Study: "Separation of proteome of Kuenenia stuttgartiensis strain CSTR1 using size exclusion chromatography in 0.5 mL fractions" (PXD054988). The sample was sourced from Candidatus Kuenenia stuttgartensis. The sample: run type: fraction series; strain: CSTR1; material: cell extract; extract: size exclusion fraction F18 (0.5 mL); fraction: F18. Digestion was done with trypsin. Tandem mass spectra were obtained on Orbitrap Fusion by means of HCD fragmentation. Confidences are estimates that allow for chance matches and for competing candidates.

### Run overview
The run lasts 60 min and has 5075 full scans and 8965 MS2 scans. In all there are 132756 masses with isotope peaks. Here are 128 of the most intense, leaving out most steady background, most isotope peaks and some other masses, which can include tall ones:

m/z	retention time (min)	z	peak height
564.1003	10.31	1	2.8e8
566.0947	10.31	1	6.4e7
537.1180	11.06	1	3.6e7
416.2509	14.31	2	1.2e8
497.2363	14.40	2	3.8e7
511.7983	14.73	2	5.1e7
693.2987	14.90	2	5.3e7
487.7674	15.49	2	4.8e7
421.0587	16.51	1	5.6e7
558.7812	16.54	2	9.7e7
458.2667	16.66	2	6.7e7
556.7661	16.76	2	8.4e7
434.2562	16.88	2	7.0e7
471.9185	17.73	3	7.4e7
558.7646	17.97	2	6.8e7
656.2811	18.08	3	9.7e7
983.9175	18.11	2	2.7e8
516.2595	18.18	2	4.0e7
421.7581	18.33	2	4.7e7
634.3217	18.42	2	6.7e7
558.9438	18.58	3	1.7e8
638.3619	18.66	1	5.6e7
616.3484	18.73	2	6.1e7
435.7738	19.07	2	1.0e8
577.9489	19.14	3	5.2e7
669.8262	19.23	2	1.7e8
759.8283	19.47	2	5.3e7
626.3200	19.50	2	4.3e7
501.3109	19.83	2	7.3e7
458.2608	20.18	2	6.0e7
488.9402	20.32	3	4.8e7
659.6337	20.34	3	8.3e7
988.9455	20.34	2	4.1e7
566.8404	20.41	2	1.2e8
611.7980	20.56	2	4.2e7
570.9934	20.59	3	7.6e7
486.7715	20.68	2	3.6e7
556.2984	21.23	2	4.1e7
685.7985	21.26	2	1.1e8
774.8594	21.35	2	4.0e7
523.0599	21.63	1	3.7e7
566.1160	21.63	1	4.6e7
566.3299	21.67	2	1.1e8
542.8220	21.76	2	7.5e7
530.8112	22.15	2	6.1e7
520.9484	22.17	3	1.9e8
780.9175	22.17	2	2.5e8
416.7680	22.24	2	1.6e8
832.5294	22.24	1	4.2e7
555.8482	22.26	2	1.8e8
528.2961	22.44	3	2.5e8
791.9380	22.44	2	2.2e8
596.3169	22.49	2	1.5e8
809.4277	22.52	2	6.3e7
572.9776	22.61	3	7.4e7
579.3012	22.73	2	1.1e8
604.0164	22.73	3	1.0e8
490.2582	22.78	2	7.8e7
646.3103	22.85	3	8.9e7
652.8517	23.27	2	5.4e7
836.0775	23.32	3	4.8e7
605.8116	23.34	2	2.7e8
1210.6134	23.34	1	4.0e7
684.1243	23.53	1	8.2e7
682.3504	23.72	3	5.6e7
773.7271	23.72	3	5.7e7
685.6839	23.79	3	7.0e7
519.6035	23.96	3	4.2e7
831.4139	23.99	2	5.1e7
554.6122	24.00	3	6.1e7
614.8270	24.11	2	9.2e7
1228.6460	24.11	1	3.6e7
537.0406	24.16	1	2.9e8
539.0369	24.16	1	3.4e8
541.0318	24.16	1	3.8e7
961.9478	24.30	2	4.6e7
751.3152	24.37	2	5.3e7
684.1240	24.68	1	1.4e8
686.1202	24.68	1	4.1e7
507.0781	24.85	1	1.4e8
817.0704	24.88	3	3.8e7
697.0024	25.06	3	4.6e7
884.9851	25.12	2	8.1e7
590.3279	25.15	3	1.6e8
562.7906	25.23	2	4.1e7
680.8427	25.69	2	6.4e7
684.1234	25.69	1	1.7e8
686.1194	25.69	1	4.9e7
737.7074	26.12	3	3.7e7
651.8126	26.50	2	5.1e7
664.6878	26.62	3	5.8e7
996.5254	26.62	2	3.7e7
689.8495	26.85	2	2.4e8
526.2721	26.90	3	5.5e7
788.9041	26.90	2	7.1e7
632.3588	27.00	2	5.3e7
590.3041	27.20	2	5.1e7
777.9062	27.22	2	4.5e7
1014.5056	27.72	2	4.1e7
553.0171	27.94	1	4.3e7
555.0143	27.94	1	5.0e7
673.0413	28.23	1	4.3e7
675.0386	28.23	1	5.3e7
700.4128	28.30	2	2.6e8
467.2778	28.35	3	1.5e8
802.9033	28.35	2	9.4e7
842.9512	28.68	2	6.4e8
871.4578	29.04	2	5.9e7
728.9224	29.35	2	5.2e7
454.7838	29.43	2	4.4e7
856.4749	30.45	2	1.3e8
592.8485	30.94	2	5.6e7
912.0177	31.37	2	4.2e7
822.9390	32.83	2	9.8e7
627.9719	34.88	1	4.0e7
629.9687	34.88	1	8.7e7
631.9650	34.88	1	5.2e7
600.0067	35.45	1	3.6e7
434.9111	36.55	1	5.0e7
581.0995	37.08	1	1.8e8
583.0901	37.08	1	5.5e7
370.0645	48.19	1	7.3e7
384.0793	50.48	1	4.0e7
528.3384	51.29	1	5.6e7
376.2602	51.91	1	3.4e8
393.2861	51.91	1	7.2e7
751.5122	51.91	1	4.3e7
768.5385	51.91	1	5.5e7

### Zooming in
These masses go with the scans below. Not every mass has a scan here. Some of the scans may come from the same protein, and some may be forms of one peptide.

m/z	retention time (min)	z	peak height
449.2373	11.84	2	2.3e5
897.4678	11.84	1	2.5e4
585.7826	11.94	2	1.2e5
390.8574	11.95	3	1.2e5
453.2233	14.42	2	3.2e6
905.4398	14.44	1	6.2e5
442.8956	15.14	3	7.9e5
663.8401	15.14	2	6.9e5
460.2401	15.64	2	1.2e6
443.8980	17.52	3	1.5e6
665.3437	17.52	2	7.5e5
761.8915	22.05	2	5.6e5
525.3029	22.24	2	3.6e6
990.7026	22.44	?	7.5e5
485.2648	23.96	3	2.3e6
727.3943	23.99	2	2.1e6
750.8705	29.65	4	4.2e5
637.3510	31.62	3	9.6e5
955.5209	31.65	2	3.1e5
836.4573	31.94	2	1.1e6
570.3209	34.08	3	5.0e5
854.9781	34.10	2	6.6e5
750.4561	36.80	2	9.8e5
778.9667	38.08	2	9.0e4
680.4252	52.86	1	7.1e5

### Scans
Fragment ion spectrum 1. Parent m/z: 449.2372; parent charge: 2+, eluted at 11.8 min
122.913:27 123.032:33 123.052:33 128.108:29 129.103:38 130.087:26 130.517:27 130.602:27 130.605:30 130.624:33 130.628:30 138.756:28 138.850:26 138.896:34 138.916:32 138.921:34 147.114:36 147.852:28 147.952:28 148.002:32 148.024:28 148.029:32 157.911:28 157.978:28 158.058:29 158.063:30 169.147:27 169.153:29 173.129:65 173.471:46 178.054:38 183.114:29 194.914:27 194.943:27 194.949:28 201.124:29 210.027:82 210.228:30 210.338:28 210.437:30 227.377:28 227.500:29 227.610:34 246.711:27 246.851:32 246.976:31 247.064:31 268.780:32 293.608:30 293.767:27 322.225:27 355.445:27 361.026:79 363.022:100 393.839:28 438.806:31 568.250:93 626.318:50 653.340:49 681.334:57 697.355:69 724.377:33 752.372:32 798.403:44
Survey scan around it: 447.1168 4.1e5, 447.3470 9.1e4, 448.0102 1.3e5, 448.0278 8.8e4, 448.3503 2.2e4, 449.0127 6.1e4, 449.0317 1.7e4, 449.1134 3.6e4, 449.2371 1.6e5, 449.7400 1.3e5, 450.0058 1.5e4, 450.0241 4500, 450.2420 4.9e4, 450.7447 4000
Candidates:
1. VTASGATYK, 0.85
Source protein: Putative methanol dehydrogenase regulatory protein (moxR, Q1PVI8, Kuenenia stuttgartiensis)
Fragment assignments: 697.355 (y(7)), 173.129 (a(2)), 626.318 (y(6)), 798.403 (y(8)), 129.103 (y(1)-H2O), 147.114 (y(1)), 183.114 (b(2)-H2O), 201.124 (b(2)), 130.087 (y(1)-NH3)

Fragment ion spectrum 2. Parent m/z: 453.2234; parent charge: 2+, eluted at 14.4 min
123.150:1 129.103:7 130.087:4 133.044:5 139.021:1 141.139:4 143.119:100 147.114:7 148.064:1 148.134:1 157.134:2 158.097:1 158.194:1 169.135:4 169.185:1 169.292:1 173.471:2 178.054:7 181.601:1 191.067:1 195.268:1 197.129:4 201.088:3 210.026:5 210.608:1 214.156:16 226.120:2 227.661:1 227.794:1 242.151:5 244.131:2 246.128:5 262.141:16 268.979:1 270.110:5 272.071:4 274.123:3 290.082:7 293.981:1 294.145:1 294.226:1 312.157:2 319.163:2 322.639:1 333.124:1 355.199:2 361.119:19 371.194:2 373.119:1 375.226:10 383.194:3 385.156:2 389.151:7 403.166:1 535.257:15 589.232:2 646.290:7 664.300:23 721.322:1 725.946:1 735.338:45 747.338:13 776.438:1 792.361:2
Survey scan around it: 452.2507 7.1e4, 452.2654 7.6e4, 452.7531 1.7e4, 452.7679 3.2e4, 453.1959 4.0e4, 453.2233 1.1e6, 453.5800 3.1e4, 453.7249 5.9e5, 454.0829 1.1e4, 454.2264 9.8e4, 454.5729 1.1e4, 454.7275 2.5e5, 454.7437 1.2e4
Candidates:
1. IQEIC[Carbamidomethyl]DK, 0.98
Source protein: Radical SAM core domain-containing protein (kuste4178, Q1Q4J2, Kuenenia stuttgartiensis)
Fragment assignments: 664.300 (y(5)), 262.141 (y(2)), 214.156 (a(2)), 535.257 (y(4)), 129.103 (y(1)-H2O), 646.290 (y(5)-H2O), 147.114 (y(1)), 389.151 (IC[Carbamidomethyl]D internal), 133.044 (immonium C(cam)), 242.151 (b(2)), 130.087 (y(1)-NH3), 792.361 (y(6)), 371.194 (b(3)), 385.156 (EIC[Carbamidomethyl]-H2O internal), 244.131 (y(2)-H2O), 403.166 (EIC[Carbamidomethyl] internal)

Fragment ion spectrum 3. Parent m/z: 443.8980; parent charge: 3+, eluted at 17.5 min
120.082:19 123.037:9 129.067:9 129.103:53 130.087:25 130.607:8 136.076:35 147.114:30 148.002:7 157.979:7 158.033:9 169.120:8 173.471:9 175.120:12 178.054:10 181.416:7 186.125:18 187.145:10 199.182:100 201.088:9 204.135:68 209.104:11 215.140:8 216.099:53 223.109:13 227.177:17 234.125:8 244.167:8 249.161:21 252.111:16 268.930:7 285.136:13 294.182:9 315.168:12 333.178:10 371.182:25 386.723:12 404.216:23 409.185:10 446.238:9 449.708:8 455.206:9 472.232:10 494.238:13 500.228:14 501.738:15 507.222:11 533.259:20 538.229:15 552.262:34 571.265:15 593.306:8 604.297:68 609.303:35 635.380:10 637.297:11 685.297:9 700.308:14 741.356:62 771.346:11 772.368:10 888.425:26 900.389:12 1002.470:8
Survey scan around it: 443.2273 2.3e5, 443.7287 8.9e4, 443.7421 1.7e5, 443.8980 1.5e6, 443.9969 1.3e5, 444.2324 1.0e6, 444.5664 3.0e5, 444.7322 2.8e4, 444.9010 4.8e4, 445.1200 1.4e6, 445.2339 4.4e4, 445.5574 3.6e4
Candidates:
1. IITNFHAEAEGK, 0.99
Source protein: Putative methanol dehydrogenase regulatory protein (moxR, Q1PVI8, Kuenenia stuttgartiensis)
Fragment assignments: 199.182 (a(2)), 204.135 (y(2)), 604.297 (y(6)), 741.356 (y(7)), 129.103 (y(1)-H2O), 216.099 (TN internal), 552.262 (y(10)²⁺), 147.114 (y(1)), 888.425 (y(8)), 130.087 (y(1)-NH3), 371.182 (y(7)²⁺), 404.216 (y(4)), 533.259 (y(5)), 120.082 (immonium F), 186.125 (y(2)-H2O), 227.177 (b(2)), 501.738 (y(9)²⁺), 500.228 (TNFH internal), 285.136 (FH internal), 315.168 (y(3)-H2O), 209.104 (HA internal), 409.185 (HAEA internal), 333.178 (y(3)), 187.145 (IT-CO internal), 201.088 (AE internal), 215.140 (IT internal), 1002.470 (y(9))

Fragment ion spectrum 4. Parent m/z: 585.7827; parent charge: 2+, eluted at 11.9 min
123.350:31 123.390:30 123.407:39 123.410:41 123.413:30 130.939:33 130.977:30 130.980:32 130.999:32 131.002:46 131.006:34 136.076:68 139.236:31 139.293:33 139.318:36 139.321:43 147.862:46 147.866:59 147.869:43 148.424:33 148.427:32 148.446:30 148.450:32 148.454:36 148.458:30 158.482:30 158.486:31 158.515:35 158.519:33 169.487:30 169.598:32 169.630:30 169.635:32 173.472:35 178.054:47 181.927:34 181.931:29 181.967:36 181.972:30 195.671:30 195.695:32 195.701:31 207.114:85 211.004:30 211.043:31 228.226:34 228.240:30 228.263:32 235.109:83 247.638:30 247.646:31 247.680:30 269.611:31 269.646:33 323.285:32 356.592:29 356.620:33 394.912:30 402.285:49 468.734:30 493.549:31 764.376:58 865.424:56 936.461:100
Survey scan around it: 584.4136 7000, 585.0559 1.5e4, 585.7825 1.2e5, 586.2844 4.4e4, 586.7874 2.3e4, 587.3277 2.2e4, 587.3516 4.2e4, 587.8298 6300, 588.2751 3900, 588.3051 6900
Candidates:
1. YAATC[Carbamidomethyl]SDVRK, 0.90
Source protein: Putative methanol dehydrogenase regulatory protein (moxR, Q1PVI8, Kuenenia stuttgartiensis)
Fragment assignments: 936.461 (y(8)), 207.114 (a(2)), 235.109 (b(2)), 136.076 (immonium Y), 764.376 (y(6)), 865.424 (y(7)), 402.285 (y(3)), 468.734 (y(8)²⁺)

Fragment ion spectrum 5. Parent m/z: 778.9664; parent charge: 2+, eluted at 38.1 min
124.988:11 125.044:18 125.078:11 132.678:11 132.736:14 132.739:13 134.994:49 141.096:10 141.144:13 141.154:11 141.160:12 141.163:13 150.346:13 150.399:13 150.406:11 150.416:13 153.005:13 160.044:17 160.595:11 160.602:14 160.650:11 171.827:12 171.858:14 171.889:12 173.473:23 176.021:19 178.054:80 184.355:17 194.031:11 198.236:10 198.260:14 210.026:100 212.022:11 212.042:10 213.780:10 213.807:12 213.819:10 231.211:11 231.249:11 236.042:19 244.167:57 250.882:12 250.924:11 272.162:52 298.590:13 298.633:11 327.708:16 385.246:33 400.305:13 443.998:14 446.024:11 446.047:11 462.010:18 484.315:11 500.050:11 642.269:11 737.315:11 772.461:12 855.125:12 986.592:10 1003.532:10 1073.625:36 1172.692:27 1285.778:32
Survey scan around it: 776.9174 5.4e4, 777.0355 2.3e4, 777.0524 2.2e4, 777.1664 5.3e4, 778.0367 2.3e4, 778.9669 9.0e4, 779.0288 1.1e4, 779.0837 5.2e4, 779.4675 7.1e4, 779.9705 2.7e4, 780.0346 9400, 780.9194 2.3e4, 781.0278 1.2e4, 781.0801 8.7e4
Candidates:
1. [Carbamidomethyl]-TLLVSTLADVLNLK, 0.30
Source protein: Putative methanol dehydrogenase regulatory protein (moxR, Q1PVI8, Kuenenia stuttgartiensis), if the peptide is right
Fragment assignments: 244.167 (a(2)), 272.162 (b(2)), 1073.625 (y(10)), 385.246 (b(3)), 1285.778 (y(12)), 1172.692 (y(11)), 772.461 (y(7)), 484.315 (b(4)), 986.592 (y(9))

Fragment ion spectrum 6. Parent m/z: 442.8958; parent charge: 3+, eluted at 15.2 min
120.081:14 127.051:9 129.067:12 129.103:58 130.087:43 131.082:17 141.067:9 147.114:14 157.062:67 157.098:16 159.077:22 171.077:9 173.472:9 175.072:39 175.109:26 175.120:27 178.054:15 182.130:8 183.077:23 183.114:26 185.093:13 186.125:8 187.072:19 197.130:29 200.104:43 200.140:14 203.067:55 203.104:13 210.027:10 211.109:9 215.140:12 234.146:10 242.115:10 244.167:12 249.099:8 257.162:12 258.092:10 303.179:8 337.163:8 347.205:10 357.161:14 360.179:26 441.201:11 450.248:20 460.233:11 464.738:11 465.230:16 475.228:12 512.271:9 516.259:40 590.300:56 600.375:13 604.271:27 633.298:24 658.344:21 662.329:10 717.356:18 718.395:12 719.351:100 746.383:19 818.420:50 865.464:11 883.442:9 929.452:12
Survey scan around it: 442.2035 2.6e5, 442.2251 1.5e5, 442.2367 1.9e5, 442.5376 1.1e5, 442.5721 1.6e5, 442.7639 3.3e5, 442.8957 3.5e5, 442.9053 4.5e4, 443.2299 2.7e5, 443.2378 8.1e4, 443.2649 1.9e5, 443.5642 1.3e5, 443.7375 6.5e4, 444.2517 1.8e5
Candidates:
1. TTTSAFKPC[Carbamidomethyl]VSK, 0.99
Source protein: Putative methanol dehydrogenase regulatory protein (moxR, Q1PVI8, Kuenenia stuttgartiensis)
Fragment assignments: 129.103 (y(1)-H2O), 590.300 (y(5)), 130.087 (y(1)-NH3), 175.109 (a(2)), 120.081 (immonium F), 147.114 (y(1)), 203.104 (b(2)), 185.093 (b(2)-H2O), 718.395 (y(6)), 865.464 (y(7)), 234.146 (y(2)), 512.271 (y(9)²⁺)

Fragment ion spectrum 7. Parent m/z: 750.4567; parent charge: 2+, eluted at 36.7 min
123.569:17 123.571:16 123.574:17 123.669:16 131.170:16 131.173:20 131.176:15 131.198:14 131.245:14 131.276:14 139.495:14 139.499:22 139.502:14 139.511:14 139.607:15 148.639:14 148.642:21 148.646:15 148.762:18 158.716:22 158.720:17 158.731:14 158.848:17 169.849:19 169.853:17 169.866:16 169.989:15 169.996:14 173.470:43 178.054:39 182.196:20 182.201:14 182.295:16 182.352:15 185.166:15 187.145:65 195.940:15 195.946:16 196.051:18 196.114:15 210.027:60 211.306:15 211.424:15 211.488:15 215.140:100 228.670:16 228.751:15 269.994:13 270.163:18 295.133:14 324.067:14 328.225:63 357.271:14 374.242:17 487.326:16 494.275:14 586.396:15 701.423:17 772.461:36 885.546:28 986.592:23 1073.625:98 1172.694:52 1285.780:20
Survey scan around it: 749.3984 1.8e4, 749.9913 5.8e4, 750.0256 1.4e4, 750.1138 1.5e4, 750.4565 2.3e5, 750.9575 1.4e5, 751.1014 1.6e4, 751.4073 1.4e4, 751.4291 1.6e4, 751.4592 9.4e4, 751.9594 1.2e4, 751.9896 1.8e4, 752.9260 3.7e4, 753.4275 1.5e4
Candidates:
1. TLLVSTLADVLNLK, 0.99
Source protein: Putative methanol dehydrogenase regulatory protein (moxR, Q1PVI8, Kuenenia stuttgartiensis)
Fragment assignments: 215.140 (b(2)), 1073.625 (y(10)), 187.145 (a(2)), 328.225 (b(3)), 1172.694 (y(11)), 772.461 (y(7)), 885.546 (y(8)), 986.592 (y(9)), 1285.780 (y(12)), 701.423 (y(6)), 374.242 (y(3)), 487.326 (y(4)), 586.396 (y(5))

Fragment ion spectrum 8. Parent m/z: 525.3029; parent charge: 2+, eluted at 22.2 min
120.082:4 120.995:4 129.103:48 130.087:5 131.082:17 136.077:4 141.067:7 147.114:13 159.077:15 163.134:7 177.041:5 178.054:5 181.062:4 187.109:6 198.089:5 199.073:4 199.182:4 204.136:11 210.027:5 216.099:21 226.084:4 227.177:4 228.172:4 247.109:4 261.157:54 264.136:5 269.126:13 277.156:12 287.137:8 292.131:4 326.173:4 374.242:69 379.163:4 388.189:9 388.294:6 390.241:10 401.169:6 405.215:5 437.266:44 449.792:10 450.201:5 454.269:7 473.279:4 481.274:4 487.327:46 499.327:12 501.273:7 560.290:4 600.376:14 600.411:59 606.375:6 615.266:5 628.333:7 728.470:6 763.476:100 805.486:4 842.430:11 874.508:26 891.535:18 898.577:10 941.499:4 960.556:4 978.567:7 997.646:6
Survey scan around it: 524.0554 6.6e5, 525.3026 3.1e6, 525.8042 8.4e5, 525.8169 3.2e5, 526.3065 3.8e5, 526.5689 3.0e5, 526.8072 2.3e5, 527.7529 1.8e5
Candidates:
1. ASQYLILGGK, 0.99
Source protein: Putative methanol dehydrogenase regulatory protein (moxR, Q1PVI8, Kuenenia stuttgartiensis)
Fragment assignments: 763.476 (y(7)), 374.242 (y(4)), 600.411 (y(6)), 261.157 (y(3)), 129.103 (y(1)-H2O), 487.327 (y(5)), 874.508 (y(8)-NH3), 216.099 (SQ internal), 891.535 (y(8)), 131.082 (a(2)), 159.077 (b(2)), 269.126 (b(3)-H2O), 147.114 (y(1)), 277.156 (YL internal), 204.136 (y(2)), 390.241 (YLI internal), 287.137 (b(3)), 141.067 (b(2)-H2O), 978.567 (y(9)), 187.109 (y(2)-NH3), 130.087 (y(1)-NH3), 405.215 (QYL internal), 450.201 (b(4)), 264.136 (QY-CO internal), 198.089 (SQ-H2O internal), 379.163 (SQY internal), 481.274 (y(9)-NH3²⁺), 199.182 (LI-CO internal), 227.177 (LI internal), 136.077 (immonium Y), 292.131 (QY internal), 960.556 (y(9)-H2O)

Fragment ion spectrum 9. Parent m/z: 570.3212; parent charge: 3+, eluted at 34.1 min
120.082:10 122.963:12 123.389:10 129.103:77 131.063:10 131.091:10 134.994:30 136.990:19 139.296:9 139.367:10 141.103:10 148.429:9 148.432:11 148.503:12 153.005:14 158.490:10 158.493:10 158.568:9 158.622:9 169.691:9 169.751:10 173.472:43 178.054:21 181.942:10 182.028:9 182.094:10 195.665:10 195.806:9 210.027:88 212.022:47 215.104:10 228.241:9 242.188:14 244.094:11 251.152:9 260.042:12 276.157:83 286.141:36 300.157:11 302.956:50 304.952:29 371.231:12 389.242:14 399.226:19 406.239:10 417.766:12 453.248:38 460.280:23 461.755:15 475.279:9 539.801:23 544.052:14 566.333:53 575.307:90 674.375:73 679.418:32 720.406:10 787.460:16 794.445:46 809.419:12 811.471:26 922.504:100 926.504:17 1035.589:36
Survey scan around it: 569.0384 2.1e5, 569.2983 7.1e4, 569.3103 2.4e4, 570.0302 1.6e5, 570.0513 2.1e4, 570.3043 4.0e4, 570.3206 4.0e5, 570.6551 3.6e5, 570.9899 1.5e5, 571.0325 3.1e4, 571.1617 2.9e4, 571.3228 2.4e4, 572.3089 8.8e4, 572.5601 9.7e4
Candidates:
1. TTLHIIDQLVDAIKE, 0.99
Source protein: Putative methanol dehydrogenase regulatory protein (moxR, Q1PVI8, Kuenenia stuttgartiensis)
Fragment assignments: 922.504 (b(8)), 575.307 (y(5)), 276.157 (y(2)), 674.375 (y(6)), 566.333 (b(5)), 794.445 (b(7)), 453.248 (b(4)), 286.141 (VDA internal), 1035.589 (b(9)), 679.418 (b(6)), 460.280 (y(4)), 399.226 (LVDA internal), 787.460 (y(7)), 461.755 (b(8)²⁺), 389.242 (y(3)), 242.188 (IK internal), 371.231 (y(3)-H2O), 300.157 (DAI internal), 244.094 (DQ internal), 215.104 (VD internal), 251.152 (LH internal)

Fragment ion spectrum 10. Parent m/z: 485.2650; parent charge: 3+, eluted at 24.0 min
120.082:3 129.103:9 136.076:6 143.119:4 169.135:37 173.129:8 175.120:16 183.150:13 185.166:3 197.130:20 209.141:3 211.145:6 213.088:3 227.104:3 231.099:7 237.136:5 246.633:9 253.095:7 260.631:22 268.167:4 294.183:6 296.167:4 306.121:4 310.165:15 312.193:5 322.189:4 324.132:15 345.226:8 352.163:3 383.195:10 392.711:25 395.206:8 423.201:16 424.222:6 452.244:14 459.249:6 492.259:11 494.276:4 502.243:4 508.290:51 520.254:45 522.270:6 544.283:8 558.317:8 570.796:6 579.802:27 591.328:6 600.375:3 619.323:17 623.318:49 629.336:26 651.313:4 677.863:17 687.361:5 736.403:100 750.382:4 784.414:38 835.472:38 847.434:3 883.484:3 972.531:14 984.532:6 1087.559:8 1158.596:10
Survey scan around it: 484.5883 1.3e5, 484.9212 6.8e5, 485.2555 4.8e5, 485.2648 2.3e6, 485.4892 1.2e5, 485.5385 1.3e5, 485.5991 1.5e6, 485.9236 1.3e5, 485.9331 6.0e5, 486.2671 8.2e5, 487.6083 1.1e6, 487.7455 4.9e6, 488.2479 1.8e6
Candidates:
1. VPVADHVLDYAVR, 0.99
Source protein: Putative methanol dehydrogenase regulatory protein (moxR, Q1PVI8, Kuenenia stuttgartiensis)
Fragment assignments: 736.403 (y(6)), 508.290 (y(4)), 623.318 (y(5)), 520.254 (PVADH internal), 835.472 (y(7)), 169.135 (a(2)), 579.802 (y(10)²⁺), 629.336 (y(11)²⁺), 197.130 (b(2)), 619.323 (b(6)), 677.863 (y(12)²⁺), 423.201 (VADH internal), 175.120 (y(1)), 324.132 (ADH internal), 310.165 (b(6)²⁺), 972.531 (y(8)), 452.244 (y(12)³⁺), 383.195 (PVAD internal), 1158.596 (y(10)), 544.283 (y(9)²⁺), 1087.559 (y(9)), 345.226 (y(3)), 253.095 (DH internal), 570.796 (y(10)-H2O²⁺), 136.076 (immonium Y), 591.328 (a(6)), 237.136 (HV internal), 268.167 (PVA internal), 352.163 (DHV internal), 209.141 (HV-CO internal)
Probable co-eluting peptide: EEPLTVPEVHFR, 3+, precursor 484.92. Ions: 322.189 (y(2)), 459.249 (y(3)), 558.317 (y(4)), 687.361 (y(5)), 784.414 (y(6)), 883.484 (y(7)), 984.532 (y(8))

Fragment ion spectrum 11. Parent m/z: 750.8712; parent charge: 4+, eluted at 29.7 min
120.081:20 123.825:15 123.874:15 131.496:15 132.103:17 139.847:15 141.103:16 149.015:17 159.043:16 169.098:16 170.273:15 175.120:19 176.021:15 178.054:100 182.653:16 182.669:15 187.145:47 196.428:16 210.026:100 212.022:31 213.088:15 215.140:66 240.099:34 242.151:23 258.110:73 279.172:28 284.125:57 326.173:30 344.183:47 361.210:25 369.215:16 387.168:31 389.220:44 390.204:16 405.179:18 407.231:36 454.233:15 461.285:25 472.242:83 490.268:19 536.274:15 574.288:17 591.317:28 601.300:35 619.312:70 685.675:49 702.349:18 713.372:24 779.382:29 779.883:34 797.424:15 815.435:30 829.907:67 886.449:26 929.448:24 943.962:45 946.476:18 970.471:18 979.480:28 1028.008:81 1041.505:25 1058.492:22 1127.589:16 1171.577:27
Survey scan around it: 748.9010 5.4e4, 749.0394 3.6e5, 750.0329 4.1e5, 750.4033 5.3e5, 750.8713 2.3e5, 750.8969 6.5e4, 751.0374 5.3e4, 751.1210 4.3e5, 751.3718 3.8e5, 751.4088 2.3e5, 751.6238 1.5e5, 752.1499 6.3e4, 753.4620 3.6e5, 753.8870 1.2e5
Candidates:
1. IQFTPDLMPADITGTDILETDHDTGKR, 0.99
Source protein: Putative methanol dehydrogenase regulatory protein (moxR, Q1PVI8, Kuenenia stuttgartiensis)
Fragment assignments: 1028.008 (y(19)²⁺), 829.907 (y(15)²⁺), 284.125 (PAD internal), 685.675 (y(19)³⁺), 344.183 (LET internal), 943.962 (y(17)²⁺), 389.220 (b(3)), 779.883 (y(14)²⁺ isotope), 815.435 (b(7)), 326.173 (PDL internal), 779.382 (y(14)²⁺), 979.480 (y(18)²⁺), 1171.577 (y(10)), 886.449 (y(16)²⁺), 461.285 (y(4)), 713.372 (y(6)), 929.448 (y(8)), 242.151 (b(2)), 1058.492 (y(9)), 120.081 (immonium F), 175.120 (y(1)), 490.268 (b(4)), 702.349 (b(6)), 970.471 (y(18)-H2O²⁺), 946.476 (b(8)), 797.424 (b(7)-H2O)

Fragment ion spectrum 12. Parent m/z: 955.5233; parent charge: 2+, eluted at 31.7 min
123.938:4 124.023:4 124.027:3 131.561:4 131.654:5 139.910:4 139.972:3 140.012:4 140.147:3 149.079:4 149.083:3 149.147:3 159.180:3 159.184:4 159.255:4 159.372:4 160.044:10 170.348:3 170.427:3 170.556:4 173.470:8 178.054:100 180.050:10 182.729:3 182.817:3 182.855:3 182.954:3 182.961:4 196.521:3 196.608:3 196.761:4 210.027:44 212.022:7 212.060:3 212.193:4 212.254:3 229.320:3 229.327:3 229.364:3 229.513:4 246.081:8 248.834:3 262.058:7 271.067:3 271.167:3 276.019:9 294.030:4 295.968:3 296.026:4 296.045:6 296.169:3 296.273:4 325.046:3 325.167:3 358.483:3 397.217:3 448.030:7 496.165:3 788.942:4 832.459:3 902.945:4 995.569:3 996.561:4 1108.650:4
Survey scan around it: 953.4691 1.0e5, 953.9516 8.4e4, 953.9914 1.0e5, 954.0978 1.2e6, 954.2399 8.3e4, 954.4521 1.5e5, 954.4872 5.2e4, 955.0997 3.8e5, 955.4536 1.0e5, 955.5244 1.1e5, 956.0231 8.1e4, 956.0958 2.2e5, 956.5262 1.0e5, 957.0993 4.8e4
Candidates:
1. VFSPEEIIHLQELVTR, 0.90
Source protein: Putative methanol dehydrogenase regulatory protein (moxR, Q1PVI8, Kuenenia stuttgartiensis)
Fragment assignments: 788.942 (y(13)²⁺), 1108.650 (y(9)), 832.459 (y(14)²⁺), 995.569 (y(8))

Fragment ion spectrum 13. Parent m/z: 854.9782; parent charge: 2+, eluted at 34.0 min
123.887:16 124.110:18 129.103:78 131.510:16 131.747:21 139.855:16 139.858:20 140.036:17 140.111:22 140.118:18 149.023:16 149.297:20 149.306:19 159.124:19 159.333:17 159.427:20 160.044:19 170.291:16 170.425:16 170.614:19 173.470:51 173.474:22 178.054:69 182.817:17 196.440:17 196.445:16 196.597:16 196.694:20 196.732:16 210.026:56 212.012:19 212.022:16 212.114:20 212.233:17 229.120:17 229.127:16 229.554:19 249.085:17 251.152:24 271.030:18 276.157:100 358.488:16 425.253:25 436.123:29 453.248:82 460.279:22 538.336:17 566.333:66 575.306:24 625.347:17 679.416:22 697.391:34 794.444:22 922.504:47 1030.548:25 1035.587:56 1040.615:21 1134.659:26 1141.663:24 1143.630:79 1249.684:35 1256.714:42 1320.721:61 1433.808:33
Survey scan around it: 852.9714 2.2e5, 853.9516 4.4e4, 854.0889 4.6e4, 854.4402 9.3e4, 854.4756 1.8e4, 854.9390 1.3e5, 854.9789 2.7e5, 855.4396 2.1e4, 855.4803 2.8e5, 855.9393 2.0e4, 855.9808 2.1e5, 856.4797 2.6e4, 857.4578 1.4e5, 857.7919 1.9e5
Same neutral mass as scan 9, in a different charge state and at about the same time. Shared peaks include scan 9's b(5), b(6), b(7), b(8), b(9), y(2), y(4) and y(5).
Candidates:
1. TTLHIIDQLVDAIKE, 0.99
Source protein: Putative methanol dehydrogenase regulatory protein (moxR, Q1PVI8, Kuenenia stuttgartiensis)
Fragment assignments: 276.157 (y(2)), 453.248 (b(4)), 1143.630 (y(10)), 566.333 (b(5)), 1320.721 (b(12)), 1035.587 (b(9)), 922.504 (b(8)), 1256.714 (y(11)), 1249.684 (b(11)), 697.391 (y(12)²⁺), 1433.808 (b(13)), 1134.659 (b(10)), 425.253 (a(4)), 1030.548 (y(9)), 575.306 (y(5)), 251.152 (LH internal), 460.279 (y(4)), 794.444 (b(7)), 679.416 (b(6)), 538.336 (a(5)), 229.120 (ID internal), 625.347 (b(11)²⁺)

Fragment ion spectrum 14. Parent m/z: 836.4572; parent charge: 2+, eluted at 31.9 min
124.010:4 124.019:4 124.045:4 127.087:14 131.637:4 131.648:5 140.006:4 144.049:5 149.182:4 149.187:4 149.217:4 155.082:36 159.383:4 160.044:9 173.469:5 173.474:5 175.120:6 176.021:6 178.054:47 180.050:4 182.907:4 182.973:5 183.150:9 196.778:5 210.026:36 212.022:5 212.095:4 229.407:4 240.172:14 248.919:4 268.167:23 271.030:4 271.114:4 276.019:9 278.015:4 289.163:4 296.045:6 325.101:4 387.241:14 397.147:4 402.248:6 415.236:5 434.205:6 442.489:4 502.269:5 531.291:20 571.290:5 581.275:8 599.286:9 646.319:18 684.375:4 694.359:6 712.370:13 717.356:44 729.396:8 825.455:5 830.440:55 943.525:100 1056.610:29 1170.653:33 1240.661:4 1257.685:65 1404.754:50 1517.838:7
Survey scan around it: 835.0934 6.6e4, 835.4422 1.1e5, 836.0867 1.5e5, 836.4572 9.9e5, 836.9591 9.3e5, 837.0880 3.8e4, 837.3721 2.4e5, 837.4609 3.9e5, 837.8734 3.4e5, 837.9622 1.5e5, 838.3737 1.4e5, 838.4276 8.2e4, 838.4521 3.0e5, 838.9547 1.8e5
Candidates:
1. GPIFSNILLADEINR, 0.99
Source protein: Putative methanol dehydrogenase regulatory protein (moxR, Q1PVI8, Kuenenia stuttgartiensis)
Fragment assignments: 943.525 (y(8)), 1257.685 (y(11)), 830.440 (y(7)), 1404.754 (y(12)), 717.356 (y(6)), 155.082 (b(2)), 1170.653 (y(10)), 1056.610 (y(9)), 268.167 (b(3)), 531.291 (y(4)), 646.319 (y(5)), 127.087 (a(2)), 387.241 (a(4)), 240.172 (a(3)), 712.370 (b(7)-NH3), 599.286 (b(6)-NH3), 729.396 (b(7)), 1517.838 (y(13)), 402.248 (y(3)), 175.120 (y(1)), 825.455 (b(8)-NH3), 415.236 (b(4)), 502.269 (b(5)), 289.163 (y(2)), 1240.661 (y(11)-NH3)

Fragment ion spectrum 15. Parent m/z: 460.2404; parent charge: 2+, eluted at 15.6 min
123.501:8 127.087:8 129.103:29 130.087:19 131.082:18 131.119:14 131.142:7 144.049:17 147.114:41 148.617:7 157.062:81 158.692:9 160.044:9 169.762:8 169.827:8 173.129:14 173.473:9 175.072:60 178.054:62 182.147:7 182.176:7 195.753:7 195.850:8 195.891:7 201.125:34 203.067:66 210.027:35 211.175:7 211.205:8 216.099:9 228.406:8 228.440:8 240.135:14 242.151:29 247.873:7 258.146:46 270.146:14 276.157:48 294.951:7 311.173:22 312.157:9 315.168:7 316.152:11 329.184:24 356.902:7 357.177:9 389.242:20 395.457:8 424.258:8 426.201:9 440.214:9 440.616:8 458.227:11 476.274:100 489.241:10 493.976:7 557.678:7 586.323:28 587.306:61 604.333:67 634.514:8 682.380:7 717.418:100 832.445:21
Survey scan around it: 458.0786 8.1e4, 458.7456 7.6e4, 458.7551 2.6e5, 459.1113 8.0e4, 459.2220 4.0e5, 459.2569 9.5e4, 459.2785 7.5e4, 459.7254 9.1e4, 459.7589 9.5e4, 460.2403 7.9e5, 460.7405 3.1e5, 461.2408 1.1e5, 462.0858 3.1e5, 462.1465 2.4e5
Candidates:
1. SDLQSIEK, 0.99
Source protein: Putative methanol dehydrogenase regulatory protein (moxR, Q1PVI8, Kuenenia stuttgartiensis)
Fragment assignments: 476.274 (y(4)), 717.418 (y(6)), 604.333 (y(5)), 203.067 (b(2)), 587.306 (y(5)-NH3), 175.072 (a(2)), 276.157 (y(2)), 258.146 (y(2)-H2O), 147.114 (y(1)), 201.125 (SI internal), 242.151 (LQ internal), 129.103 (y(1)-H2O), 586.323 (y(5)-H2O), 329.184 (LQS internal), 311.173 (LQS-H2O internal), 832.445 (y(7)), 389.242 (y(3)), 130.087 (y(1)-NH3), 173.129 (SI-CO internal), 458.227 (QSIE internal), 316.152 (b(3)), 216.099 (QS internal), 357.177 (DLQ internal), 426.201 (b(4)-H2O)

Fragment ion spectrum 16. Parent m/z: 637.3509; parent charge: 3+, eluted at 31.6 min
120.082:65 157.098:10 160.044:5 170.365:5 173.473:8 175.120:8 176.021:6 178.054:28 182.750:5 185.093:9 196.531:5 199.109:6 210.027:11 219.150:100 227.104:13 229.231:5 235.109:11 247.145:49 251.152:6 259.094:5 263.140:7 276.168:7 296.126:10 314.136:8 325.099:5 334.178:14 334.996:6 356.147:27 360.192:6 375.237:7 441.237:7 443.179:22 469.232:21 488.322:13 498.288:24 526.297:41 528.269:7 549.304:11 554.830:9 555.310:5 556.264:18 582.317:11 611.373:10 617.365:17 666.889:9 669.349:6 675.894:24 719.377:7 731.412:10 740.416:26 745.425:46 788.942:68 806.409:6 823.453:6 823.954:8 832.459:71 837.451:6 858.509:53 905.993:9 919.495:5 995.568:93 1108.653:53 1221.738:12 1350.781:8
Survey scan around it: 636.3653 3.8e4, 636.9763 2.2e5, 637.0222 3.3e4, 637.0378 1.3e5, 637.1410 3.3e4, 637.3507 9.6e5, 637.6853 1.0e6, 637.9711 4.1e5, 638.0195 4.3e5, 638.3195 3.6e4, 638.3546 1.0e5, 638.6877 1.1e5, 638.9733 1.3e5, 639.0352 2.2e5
Same neutral mass as scan 12, in a different charge state and at about the same time. The peaks in common include scan 12's y(8), y(9), y(13)²⁺ and y(14)²⁺.
Candidates:
1. VFSPEEIIHLQELVTR, 0.99
Source protein: Putative methanol dehydrogenase regulatory protein (moxR, Q1PVI8, Kuenenia stuttgartiensis)
Fragment assignments: 219.150 (a(2)), 995.568 (y(8)), 832.459 (y(14)²⁺), 788.942 (y(13)²⁺), 120.082 (immonium F), 1108.653 (y(9)), 858.509 (y(7)), 247.145 (b(2)), 745.425 (y(6)), 526.297 (y(13)³⁺), 356.147 (PEE internal), 740.416 (y(12)²⁺), 498.288 (y(8)²⁺), 675.894 (y(11)²⁺), 443.179 (SPEE internal), 469.232 (PEEI internal), 617.365 (y(5)), 334.178 (b(3)), 488.322 (y(4)), 227.104 (PE internal), 1221.738 (y(10)), 582.317 (PEEII internal), 235.109 (FS internal), 731.412 (y(12)-H2O²⁺), 157.098 (SP-CO internal), 296.126 (SPE-H2O internal), 611.373 (y(10)²⁺), 905.993 (y(15)²⁺), 185.093 (SP internal), 554.830 (y(9)²⁺), 666.889 (y(11)-H2O²⁺), 175.120 (y(1)), 823.954 (y(14)-H2O²⁺ isotope), 1350.781 (y(11)), 314.136 (SPE internal), 719.377 (PEEIIH internal), 276.168 (y(2)), 375.237 (y(3)), 199.109 (PE-CO internal), 251.152 (IH internal), 823.453 (y(14)-H2O²⁺), 555.310 (y(14)³⁺), 259.094 (EE internal)

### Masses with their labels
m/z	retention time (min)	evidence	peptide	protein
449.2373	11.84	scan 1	VTASGATYK	moxR
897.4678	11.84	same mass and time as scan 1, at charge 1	VTASGATYK	moxR
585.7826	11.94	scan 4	YAATC[Carbamidomethyl]SDVRK	moxR
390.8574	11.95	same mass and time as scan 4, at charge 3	YAATC[Carbamidomethyl]SDVRK	moxR
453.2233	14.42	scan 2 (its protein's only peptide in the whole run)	IQEIC[Carbamidomethyl]DK	Radical SAM core domain-containing protein (Q1Q4J2) (rests on one peptide)
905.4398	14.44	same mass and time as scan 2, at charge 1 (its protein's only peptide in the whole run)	IQEIC[Carbamidomethyl]DK	Radical SAM core domain-containing protein (Q1Q4J2) (rests on one peptide)
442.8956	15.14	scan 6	TTTSAFKPC[Carbamidomethyl]VSK	moxR
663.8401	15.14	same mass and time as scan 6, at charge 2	TTTSAFKPC[Carbamidomethyl]VSK	moxR
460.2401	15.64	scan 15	SDLQSIEK	moxR
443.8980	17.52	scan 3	IITNFHAEAEGK	moxR
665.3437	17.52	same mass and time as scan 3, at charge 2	IITNFHAEAEGK	moxR
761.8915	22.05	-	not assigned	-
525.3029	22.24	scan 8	ASQYLILGGK	moxR
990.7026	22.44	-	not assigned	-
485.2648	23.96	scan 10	VPVADHVLDYAVR	moxR
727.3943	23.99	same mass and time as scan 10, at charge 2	VPVADHVLDYAVR	moxR
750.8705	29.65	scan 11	IQFTPDLMPADITGTDILETDHDTGKR	moxR
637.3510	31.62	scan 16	VFSPEEIIHLQELVTR	moxR
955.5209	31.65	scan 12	VFSPEEIIHLQELVTR	moxR
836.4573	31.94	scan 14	GPIFSNILLADEINR	moxR
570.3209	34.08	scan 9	TTLHIIDQLVDAIKE	moxR
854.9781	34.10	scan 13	TTLHIIDQLVDAIKE	moxR
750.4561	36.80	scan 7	TLLVSTLADVLNLK	moxR
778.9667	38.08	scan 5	[Carbamidomethyl]-TLLVSTLADVLNLK (only a guess)	moxR, if the peptide is right
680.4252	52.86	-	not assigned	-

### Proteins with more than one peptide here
- Scans 1, 3, 4, 6, 7, 8, 9, 10, 11, 12, 13, 14, 15 and 16: 12 peptides of Putative methanol dehydrogenase regulatory protein (moxR, Q1PVI8, Kuenenia stuttgartiensis). These scans cover residues 9-16, 63-76, 80-106, 113-127, 145-153, 203-243, 271-280, 289-298 and 308-334 of its 334 residues. Scan 5 may belong here too.